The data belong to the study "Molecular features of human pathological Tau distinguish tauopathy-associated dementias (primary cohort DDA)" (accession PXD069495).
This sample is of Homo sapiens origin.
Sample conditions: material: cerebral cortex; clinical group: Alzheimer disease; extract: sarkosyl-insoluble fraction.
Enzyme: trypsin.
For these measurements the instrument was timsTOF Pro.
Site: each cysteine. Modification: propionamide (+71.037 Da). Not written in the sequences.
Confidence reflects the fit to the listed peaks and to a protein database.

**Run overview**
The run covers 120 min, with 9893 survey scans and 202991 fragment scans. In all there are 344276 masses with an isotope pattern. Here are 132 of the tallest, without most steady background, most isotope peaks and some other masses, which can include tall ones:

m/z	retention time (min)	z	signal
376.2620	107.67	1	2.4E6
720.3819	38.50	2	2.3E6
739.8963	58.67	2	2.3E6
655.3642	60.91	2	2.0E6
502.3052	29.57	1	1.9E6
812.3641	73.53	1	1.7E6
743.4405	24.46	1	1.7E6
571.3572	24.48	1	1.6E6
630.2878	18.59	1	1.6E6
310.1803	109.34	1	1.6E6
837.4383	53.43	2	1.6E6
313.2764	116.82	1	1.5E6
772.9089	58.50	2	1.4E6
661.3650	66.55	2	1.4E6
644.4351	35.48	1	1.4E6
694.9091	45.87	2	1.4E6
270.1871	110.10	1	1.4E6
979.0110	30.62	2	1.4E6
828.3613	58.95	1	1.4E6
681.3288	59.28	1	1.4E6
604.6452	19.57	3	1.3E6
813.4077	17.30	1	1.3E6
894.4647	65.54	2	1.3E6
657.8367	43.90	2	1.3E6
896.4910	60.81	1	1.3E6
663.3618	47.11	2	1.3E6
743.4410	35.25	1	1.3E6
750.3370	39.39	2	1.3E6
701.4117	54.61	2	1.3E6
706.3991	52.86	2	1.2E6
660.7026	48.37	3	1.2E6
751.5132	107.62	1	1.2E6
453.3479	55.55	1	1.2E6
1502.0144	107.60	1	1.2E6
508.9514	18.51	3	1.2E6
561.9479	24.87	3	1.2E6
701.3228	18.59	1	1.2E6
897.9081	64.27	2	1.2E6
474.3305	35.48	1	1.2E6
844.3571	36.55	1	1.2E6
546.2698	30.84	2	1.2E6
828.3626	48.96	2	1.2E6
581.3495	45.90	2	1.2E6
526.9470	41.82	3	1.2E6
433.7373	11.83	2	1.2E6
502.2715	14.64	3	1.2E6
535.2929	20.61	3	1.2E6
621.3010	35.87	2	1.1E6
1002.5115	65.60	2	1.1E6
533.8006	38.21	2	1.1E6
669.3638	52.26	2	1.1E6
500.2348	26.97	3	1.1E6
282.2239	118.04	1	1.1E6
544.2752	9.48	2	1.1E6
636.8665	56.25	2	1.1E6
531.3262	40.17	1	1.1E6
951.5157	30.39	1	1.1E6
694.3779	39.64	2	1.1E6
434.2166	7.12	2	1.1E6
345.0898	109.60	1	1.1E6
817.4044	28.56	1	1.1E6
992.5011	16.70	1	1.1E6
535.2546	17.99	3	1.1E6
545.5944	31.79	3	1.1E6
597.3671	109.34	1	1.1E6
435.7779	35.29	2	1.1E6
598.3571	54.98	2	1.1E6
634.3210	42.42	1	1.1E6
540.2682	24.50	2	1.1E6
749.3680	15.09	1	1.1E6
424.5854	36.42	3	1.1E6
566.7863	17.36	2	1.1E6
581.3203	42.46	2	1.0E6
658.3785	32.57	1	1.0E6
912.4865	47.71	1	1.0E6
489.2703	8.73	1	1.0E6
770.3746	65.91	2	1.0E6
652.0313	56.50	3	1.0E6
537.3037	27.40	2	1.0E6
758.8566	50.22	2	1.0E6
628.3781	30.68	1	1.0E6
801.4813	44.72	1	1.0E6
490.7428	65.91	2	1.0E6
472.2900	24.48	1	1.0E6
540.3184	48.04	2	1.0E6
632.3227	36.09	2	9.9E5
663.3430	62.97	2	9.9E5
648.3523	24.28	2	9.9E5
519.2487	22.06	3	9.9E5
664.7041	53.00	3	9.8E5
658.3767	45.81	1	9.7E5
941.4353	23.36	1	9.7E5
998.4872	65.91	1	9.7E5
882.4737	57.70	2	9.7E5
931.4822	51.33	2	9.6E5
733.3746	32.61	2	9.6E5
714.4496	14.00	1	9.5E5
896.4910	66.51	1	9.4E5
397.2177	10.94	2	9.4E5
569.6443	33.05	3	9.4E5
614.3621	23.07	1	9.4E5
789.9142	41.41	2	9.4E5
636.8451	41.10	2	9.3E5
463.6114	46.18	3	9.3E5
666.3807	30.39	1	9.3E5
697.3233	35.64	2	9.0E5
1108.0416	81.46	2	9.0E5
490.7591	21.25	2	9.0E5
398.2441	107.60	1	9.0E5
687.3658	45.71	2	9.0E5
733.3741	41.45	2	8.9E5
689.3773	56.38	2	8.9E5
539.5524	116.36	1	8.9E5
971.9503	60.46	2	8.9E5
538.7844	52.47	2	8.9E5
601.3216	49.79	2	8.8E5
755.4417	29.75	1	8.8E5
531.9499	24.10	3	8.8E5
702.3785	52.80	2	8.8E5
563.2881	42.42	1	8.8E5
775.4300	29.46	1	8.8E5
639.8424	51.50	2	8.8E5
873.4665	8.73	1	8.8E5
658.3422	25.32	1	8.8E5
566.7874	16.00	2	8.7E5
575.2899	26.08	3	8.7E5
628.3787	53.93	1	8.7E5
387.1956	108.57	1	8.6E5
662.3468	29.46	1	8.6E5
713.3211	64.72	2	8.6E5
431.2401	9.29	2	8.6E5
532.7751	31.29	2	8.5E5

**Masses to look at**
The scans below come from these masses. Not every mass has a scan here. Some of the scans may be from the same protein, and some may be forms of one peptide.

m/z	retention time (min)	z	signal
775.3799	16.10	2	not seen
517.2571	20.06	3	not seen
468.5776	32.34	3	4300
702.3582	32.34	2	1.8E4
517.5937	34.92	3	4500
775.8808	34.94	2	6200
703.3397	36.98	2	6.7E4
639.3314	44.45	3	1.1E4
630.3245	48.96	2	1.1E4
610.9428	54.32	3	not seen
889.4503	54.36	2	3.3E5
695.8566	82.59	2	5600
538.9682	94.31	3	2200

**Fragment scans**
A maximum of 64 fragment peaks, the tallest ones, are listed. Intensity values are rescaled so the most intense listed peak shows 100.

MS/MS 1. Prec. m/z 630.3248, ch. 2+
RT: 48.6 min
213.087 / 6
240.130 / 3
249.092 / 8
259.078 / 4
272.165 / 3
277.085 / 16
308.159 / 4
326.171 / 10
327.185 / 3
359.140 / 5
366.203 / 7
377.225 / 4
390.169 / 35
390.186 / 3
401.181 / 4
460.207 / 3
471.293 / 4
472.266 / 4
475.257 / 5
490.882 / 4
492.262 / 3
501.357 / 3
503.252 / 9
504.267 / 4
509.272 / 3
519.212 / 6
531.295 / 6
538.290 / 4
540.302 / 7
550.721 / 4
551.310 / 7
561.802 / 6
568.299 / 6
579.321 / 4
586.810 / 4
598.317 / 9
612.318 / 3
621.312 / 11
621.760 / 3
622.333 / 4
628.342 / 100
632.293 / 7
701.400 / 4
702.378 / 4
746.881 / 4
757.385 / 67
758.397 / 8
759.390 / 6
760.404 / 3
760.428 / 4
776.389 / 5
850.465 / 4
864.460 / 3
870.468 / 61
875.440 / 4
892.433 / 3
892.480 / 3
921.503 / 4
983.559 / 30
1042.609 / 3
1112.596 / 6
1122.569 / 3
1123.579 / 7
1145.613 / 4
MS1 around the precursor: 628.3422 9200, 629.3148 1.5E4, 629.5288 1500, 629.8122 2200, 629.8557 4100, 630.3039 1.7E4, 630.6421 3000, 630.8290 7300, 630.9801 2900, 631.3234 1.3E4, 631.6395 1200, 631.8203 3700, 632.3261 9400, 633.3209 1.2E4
Call: M[Oxidation]ELLEPLNER [near certain]
Peak assignments: 213.09 [b2-CH4SO] | 249.09 [a2] | 259.08 [b2-H2O] | 277.09 [b2] | 326.17 [b3-CH4SO] | 390.17 [b3] | 401.18 [y3-NH3] | 475.26 [a4] | 503.25 [b4] | 568.30 [b5-CH4SO] | 598.32 [parent-CH4SO^2+] | 621.31 [parent-H2O^2+] | 628.34 [y5] | 632.29 [b5] | 757.39 [y6] | 870.47 [y7] | 892.48 [b8-CH4SO] | 983.56 [y8] | 1112.60 [y9]

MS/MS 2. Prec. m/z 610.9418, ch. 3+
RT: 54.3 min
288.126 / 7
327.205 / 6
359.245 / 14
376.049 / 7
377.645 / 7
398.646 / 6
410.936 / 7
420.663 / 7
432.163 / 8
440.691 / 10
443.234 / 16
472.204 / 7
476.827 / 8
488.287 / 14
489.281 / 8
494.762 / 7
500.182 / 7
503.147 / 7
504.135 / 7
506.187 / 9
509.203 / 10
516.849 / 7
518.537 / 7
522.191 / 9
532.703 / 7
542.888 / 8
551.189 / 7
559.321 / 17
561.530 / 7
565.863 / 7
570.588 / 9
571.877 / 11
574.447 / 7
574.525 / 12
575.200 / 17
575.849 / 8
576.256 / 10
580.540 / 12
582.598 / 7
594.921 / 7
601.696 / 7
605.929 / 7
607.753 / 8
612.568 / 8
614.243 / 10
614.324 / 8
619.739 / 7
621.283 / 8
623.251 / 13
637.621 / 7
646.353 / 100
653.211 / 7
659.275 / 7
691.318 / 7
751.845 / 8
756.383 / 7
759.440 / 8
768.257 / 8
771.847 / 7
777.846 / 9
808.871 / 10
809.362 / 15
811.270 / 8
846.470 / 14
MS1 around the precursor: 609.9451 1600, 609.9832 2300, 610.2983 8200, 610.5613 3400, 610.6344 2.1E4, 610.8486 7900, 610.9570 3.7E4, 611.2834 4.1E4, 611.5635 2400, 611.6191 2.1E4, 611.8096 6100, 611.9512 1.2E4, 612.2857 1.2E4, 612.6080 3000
Call: SQNIVTDSSSLSAEAIR with an iron(III) ion in place of three protons (+52.911 Da); the site is not settled [toss-up]
Peak assignments: 327.21 [internal NIV] | 359.25 [y3] | 488.29 [y4] | 559.32 [y5] | 646.35 [y6] | 759.44 [y7] | 811.27 [b7] | 846.47 [y8]

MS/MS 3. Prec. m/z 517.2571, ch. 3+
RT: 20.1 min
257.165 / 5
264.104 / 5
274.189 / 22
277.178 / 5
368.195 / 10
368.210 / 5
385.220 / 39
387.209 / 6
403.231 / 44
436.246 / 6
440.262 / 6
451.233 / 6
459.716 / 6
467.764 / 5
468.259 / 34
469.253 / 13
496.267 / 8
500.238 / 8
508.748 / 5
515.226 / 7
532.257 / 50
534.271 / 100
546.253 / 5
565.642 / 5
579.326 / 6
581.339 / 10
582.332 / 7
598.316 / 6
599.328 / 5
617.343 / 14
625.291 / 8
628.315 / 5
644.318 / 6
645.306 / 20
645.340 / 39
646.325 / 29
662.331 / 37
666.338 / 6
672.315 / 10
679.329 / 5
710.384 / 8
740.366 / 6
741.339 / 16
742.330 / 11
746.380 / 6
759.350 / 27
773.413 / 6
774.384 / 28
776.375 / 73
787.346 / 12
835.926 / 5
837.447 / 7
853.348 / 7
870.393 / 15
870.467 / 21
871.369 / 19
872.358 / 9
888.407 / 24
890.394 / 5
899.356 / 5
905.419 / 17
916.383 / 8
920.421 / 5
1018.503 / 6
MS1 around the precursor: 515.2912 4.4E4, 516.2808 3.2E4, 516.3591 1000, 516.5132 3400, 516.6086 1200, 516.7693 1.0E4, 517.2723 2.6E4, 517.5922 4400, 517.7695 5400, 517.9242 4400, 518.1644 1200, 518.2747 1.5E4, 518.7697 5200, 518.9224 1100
Call: KQQM[Oxidation]LENQMEVR [near certain]
Peak assignments: 257.17 [b2] | 274.19 [y2] | 368.20 [b3-NH3] | 385.22 [b3] | 403.23 [y3] | 468.26 [b4-CH4SO] | 500.24 [b8-NH3^2+] | 508.75 [b8^2+] | 515.23 [b4-NH3] | 532.26 [b4] | 534.27 [y4] | 581.34 [b5-CH4SO] | 617.34 [a5] | 628.32 [b5-NH3] | 644.32 [y5-H2O] | 645.31 [y5-NH3] | 645.34 [b5] | 662.33 [y5] | 710.38 [b6-CH4SO] | 759.35 [y6-NH3] | 774.38 [b6] | 776.38 [y6] | 905.42 [y7] | 1018.50 [y8]

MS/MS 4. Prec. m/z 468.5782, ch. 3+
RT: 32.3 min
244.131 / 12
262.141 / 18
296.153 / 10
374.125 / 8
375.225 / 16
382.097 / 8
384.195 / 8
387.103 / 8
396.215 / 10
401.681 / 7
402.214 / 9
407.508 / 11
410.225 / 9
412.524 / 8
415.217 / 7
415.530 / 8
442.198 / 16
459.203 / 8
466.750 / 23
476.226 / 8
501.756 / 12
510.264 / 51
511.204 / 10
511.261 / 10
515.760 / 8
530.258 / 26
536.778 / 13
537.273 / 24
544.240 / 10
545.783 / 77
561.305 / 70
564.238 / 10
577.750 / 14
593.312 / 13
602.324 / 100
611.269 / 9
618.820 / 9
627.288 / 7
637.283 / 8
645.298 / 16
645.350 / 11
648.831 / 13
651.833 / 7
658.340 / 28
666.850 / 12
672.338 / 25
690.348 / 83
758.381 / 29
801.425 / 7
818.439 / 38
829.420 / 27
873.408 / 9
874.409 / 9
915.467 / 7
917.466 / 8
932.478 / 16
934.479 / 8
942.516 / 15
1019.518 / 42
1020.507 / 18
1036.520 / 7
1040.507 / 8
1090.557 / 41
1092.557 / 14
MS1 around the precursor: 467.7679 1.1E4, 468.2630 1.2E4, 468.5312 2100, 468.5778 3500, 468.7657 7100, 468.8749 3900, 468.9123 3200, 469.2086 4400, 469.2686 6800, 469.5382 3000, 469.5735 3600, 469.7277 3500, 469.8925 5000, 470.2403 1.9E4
Call: AELASNKEWLDK [near certain]
Peak assignments: 244.13 [y2-H2O] | 262.14 [y2] | 375.23 [y3] | 466.75 [y7^2+] | 501.76 [y8-NH3^2+] | 510.26 [y8^2+] | 536.78 [y9-H2O^2+] | 537.27 [y9-NH3^2+] | 544.24 [internal EWLD] | 545.78 [y9^2+] | 561.31 [y4] | 593.31 [y10-H2O^2+] | 602.32 [y10^2+] | 658.34 [y11-NH3^2+] | 666.85 [y11^2+] | 672.34 [y5-H2O] | 690.35 [y5] | 801.43 [y6-NH3] | 818.44 [y6] | 915.47 [y7-NH3] | 932.48 [y7] | 1019.52 [y8] | 1090.56 [y9]

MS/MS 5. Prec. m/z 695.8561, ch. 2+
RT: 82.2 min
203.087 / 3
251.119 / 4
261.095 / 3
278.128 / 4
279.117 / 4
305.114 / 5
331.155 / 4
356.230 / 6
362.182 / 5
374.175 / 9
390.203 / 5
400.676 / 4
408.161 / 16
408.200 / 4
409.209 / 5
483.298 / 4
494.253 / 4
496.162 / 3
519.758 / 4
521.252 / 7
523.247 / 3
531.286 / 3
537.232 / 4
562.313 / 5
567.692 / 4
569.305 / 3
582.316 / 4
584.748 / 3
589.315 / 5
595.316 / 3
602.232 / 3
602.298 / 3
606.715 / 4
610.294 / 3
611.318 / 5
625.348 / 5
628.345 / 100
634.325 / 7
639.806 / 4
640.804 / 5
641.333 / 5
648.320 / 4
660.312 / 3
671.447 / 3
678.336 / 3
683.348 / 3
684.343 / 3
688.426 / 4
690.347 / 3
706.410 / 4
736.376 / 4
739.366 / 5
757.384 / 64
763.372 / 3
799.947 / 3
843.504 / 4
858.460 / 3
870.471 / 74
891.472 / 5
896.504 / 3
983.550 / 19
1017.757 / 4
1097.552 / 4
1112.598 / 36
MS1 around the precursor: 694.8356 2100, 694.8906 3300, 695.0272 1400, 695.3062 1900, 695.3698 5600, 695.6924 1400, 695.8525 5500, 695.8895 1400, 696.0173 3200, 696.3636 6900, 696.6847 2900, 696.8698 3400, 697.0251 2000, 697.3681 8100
Compared with scan 1, the neutral mass is about 131.06 Da heavier. Recurring here: that scan's y5, y6, y7, y8 and y9. Shifted by that mass: scan 1's b4 to 634.33 (b5 here), b5 to 763.37 (b6 here).
Call: FMELLEPLNER [near certain]
Peak assignments: 251.12 [a2] | 279.12 [b2] | 374.18 [internal MEL] | 408.16 [b3] | 531.29 [y4] | 611.32 [y5-NH3] | 628.35 [y5] | 634.33 [b5] | 757.38 [y6] | 763.37 [b6] | 870.47 [y7] | 983.55 [y8] | 1112.60 [y9]

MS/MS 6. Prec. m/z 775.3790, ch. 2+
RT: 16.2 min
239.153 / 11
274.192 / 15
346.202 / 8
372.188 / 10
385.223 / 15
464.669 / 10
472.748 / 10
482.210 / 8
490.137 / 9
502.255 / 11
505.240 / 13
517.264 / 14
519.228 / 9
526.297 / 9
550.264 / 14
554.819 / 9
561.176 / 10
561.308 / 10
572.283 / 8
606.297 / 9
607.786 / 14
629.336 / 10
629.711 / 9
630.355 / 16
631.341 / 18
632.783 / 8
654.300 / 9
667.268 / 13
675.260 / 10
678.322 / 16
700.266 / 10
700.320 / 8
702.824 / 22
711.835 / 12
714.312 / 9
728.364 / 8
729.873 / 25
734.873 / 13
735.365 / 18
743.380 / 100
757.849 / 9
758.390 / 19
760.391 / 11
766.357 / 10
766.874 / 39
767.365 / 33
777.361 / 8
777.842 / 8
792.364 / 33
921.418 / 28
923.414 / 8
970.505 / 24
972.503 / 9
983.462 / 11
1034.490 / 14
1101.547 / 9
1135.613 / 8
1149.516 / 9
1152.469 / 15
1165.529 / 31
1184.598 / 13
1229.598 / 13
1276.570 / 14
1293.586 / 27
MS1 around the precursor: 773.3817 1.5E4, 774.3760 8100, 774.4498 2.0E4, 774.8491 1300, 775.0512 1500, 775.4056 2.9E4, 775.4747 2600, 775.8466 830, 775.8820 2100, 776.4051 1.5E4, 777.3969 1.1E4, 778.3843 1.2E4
Call: KQQMLENQM[Oxidation]EVR [near certain]
Peak assignments: 239.15 [b2-H2O] | 274.19 [y2] | 385.22 [b3] | 550.26 [y4] | 629.34 [b5] | 678.32 [y5] | 702.82 [y11-NH3^2+] | 728.36 [y6-CH4SO] | 743.38 [parent-CH4SO^2+] | 758.39 [b6] | 766.36 [parent-H2O^2+] | 766.87 [parent-NH3^2+] | 792.36 [y6] | 921.42 [y7] | 983.46 [b8-NH3] | 1034.49 [y8] | 1165.53 [y9] | 1229.60 [y10-CH4SO] | 1276.57 [b10] | 1293.59 [y10]

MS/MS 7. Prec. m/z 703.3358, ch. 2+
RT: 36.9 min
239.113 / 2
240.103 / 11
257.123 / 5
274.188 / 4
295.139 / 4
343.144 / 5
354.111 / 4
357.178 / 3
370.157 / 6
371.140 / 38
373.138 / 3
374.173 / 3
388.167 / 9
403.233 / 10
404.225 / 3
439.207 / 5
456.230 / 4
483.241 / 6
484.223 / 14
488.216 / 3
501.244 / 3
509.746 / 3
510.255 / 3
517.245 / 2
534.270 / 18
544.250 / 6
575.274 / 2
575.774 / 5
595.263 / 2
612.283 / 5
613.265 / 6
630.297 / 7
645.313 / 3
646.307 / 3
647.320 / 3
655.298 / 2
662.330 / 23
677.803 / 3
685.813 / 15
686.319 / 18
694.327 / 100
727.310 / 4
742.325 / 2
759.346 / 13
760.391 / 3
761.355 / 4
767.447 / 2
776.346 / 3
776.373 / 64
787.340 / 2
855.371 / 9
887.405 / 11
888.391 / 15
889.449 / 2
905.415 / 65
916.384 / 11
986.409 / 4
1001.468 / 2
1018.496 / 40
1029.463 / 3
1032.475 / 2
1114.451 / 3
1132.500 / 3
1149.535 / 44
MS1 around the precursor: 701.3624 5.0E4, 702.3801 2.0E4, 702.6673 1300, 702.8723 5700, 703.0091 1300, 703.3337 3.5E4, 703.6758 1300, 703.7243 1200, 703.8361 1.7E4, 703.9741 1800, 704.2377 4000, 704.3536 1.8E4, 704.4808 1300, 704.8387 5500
Against scan 3, the neutral mass is about 144.09 Da lighter. Shared peaks include that scan's y2, y3, y4, y5, y6, y7 and y8. Moved by the same mass: scan 3's b4 to 388.17 (b3 here), b5 to 501.24 (b4 here), b6 to 630.30 (b5 here).
Call: QQMLENQMEVR [near certain]
Peak assignments: 239.11 [b2-H2O] | 240.10 [b2-NH3] | 257.12 [b2] | 274.19 [y2] | 357.18 [internal LEN] | 370.16 [b3-H2O] | 371.14 [b3-NH3] | 374.17 [internal MLE] | 388.17 [b3] | 403.23 [y3] | 483.24 [b4-H2O] | 484.22 [b4-NH3] | 488.22 [internal MLEN] | 501.24 [b4] | 509.75 [y8^2+] | 517.25 [y4-NH3] | 534.27 [y4] | 575.27 [y9^2+] | 612.28 [b5-H2O] | 613.27 [b5-NH3] | 630.30 [b5] | 645.31 [y5-NH3] | 662.33 [y5] | 694.33 [parent-H2O^2+] | 727.31 [b6-NH3] | 759.35 [y6-NH3] | 776.37 [y6] | 855.37 [b7-NH3] | 887.41 [y7-H2O] | 888.39 [y7-NH3] | 905.42 [y7] | 986.41 [b8-NH3] | 1001.47 [y8-NH3] | 1018.50 [y8] | 1114.45 [b9-H2O] | 1132.50 [y9-NH3] | 1149.54 [y9]

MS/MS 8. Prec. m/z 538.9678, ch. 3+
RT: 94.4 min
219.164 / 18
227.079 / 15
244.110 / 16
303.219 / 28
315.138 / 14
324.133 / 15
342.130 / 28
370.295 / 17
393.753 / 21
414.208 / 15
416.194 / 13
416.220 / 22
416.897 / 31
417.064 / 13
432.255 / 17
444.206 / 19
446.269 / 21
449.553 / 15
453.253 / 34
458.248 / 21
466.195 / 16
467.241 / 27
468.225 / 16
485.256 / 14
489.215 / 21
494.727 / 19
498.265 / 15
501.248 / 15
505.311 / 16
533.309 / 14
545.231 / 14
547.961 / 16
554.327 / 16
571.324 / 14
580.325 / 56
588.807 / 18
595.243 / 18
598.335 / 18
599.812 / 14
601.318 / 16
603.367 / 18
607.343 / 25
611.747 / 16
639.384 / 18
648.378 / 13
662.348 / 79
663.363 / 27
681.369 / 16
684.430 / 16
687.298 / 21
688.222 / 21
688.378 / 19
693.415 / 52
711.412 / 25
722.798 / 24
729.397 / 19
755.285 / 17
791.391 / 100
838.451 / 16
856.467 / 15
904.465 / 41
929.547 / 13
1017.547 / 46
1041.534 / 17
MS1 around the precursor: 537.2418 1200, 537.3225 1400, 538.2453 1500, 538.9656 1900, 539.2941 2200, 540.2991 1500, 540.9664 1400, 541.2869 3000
Call: QLWGLLIEETEKR [near certain]
Peak assignments: 303.22 [y2] | 432.26 [y3] | 467.24 [b4-H2O] | 468.23 [b4-NH3] | 485.26 [b4] | 533.31 [y4] | 580.33 [b5-H2O] | 598.34 [b5] | 662.35 [y5] | 693.42 [b6-H2O] | 711.41 [b6] | 791.39 [y6] | 904.47 [y7] | 1017.55 [y8]

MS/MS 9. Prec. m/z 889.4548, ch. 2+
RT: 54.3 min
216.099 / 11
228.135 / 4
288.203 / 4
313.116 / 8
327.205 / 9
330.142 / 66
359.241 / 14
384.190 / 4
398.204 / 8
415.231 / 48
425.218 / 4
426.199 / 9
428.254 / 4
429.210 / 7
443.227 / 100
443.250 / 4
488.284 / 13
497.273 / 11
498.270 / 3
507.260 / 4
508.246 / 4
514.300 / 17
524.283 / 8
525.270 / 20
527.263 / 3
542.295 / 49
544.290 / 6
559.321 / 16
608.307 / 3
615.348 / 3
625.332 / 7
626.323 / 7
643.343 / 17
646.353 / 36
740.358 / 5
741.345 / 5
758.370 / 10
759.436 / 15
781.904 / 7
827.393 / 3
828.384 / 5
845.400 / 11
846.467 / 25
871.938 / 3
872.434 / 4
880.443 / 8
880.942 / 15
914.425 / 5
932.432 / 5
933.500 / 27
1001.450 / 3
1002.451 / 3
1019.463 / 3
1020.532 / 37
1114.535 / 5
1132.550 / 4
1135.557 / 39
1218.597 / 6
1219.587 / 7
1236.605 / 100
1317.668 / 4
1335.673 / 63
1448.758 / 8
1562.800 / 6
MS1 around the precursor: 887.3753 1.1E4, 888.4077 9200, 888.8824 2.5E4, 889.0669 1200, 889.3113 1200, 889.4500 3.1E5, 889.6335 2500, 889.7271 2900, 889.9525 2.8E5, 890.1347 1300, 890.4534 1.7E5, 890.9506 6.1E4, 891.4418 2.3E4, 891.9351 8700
Call: SQNIVTDSSSLSAEAIR [near certain]
Peak assignments: 216.10 [b2] | 228.14 [internal NI] | 288.20 [y2] | 313.12 [b3-NH3] | 327.21 [internal NIV] | 330.14 [b3] | 359.24 [y3] | 415.23 [a4] | 425.22 [b4-H2O] | 426.20 [b4-NH3] | 428.25 [internal NIVT] | 443.23 [b4] | 488.28 [y4] | 514.30 [a5] | 524.28 [b5-H2O] | 525.27 [b5-NH3] | 542.30 [b5] | 559.32 [y5] | 615.35 [a6] | 625.33 [b6-H2O] | 643.34 [b6] | 646.35 [y6] | 740.36 [b7-H2O] | 741.35 [b7-NH3] | 758.37 [b7] | 759.44 [y7] | 781.90 [y15^2+] | 827.39 [b8-H2O] | 845.40 [b8] | 846.47 [y8] | 880.44 [parent-H2O^2+] | 880.94 [parent-NH3^2+] | 914.43 [b9-H2O] | 932.43 [b9] | 933.50 [y9] | 1001.45 [b10-H2O] | 1002.45 [b10-H2O iso1] | 1019.46 [b10] | 1020.53 [y10] | 1114.54 [b11-H2O] | 1132.55 [b11] | 1135.56 [y11] | 1218.60 [y12-H2O] | 1219.59 [b12] | 1236.61 [y12] | 1317.67 [y13-H2O] | 1335.67 [y13] | 1448.76 [y14] | 1562.80 [y15]

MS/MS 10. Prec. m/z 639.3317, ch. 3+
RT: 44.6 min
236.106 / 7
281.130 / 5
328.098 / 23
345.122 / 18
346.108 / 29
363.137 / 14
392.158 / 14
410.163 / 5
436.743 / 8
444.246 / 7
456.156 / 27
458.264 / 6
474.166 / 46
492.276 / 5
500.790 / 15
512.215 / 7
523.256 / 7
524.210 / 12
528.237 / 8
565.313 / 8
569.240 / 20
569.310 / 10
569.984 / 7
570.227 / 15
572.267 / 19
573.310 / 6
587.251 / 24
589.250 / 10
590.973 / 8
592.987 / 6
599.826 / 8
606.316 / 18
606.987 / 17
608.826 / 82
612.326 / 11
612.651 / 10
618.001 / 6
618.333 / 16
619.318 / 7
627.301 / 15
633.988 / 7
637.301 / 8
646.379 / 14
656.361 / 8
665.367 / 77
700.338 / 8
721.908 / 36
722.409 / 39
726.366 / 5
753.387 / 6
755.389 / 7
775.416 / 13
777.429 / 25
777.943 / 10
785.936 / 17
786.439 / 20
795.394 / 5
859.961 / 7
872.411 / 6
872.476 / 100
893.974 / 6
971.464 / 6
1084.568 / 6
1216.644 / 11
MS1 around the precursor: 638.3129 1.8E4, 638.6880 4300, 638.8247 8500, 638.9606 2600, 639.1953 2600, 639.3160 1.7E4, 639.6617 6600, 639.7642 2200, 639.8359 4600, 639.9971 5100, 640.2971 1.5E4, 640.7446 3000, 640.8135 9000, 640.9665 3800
Call: [Formyl]-EGMQLISEKPETEAVVK [toss-up]
Peak assignments: 328.10 [b3-H2O] | 346.11 [b3] | 436.74 [y8^2+] | 456.16 [b4-H2O] | 458.26 [internal ISEK] | 474.17 [b4] | 492.28 [y9-NH3^2+] | 500.79 [y9^2+] | 565.31 [y10^2+] | 569.24 [b5-H2O] | 570.23 [b5-NH3] | 587.25 [b5] | 599.83 [y11-H2O^2+] | 608.83 [y11^2+] | 627.30 [internal PETEAV] | 646.38 [y6] | 656.36 [y12-H2O^2+] | 665.37 [y12^2+] | 700.34 [b6] | 721.91 [y13^2+] | 722.41 [y13^2+ iso1] | 775.42 [y7] | 777.43 [y14-NH3^2+] | 785.94 [y14^2+] | 786.44 [y14^2+ iso1] | 872.48 [y8] | 1216.64 [y11]

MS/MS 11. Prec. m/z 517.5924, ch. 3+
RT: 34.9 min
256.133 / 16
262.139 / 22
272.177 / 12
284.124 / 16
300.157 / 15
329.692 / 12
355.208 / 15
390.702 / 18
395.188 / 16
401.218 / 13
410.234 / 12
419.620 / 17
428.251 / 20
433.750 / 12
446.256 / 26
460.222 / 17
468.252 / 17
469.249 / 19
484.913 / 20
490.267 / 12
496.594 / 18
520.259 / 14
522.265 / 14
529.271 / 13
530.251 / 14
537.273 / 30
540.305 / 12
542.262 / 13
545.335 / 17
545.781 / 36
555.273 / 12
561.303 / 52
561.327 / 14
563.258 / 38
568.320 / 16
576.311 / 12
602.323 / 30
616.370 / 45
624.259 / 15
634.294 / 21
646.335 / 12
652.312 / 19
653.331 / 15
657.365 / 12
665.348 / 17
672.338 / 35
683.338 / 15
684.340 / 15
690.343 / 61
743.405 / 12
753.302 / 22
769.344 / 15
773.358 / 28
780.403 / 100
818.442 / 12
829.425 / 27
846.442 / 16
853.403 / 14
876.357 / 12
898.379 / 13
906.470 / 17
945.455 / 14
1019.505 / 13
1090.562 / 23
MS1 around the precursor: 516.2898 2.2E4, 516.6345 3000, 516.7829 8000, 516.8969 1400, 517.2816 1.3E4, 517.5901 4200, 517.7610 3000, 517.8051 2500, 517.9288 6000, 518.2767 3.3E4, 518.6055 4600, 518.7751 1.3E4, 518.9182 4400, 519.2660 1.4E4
Relative to scan 4, this peptide measures about 147.04 Da heavier. Recurring here: that scan's y2, y4, y5, y6, y9, y9^2+ and y10^2+.
Call: M[Oxidation]AELASNKEWLDK [near certain]
Peak assignments: 262.14 [y2] | 284.12 [b3-CH4SO] | 401.22 [internal ASNK] | 545.78 [y9^2+] | 561.30 [y4] | 602.32 [y10^2+] | 672.34 [y5-H2O] | 690.34 [y5] | 818.44 [y6] | 1090.56 [y9]

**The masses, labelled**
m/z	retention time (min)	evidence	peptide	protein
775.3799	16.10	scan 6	KQQMLENQM[Oxidation]EVR	SPTBN1
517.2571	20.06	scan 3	KQQM[Oxidation]LENQMEVR	SPTBN1
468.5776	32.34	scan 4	AELASNKEWLDK	SPTBN1
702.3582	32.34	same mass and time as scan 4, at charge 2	AELASNKEWLDK	SPTBN1
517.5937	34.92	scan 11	M[Oxidation]AELASNKEWLDK	SPTBN1
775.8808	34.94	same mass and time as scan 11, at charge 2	M[Oxidation]AELASNKEWLDK	SPTBN1
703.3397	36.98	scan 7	QQMLENQMEVR	SPTBN1
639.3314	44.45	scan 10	[Formyl]-EGMQLISEKPETEAVVK (uncertain)	SPTBN1, if the peptide is right
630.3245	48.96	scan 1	M[Oxidation]ELLEPLNER	SPTBN1
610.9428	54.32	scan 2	SQNIVTDSSSLSAEAIR with an iron(III) ion in place of three protons (+52.911 Da); the site is not settled (only a guess)	SPTBN1, if the peptide is right
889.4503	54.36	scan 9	SQNIVTDSSSLSAEAIR	SPTBN1
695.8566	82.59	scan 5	FMELLEPLNER	SPTBN1
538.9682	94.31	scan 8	QLWGLLIEETEKR	SPTBN1

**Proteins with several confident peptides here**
- Scans 1, 3, 4, 5, 6, 7, 8, 9 and 11: 8 peptides of Spectrin beta chain, non-erythrocytic 1 (SPTBN1, Q01082). These scans cover residues 1320-1332, 1421-1432, 1467-1477, 1548-1564 and 1572-1584 of its 2364 residues. Scans 2 and 10 may belong here too.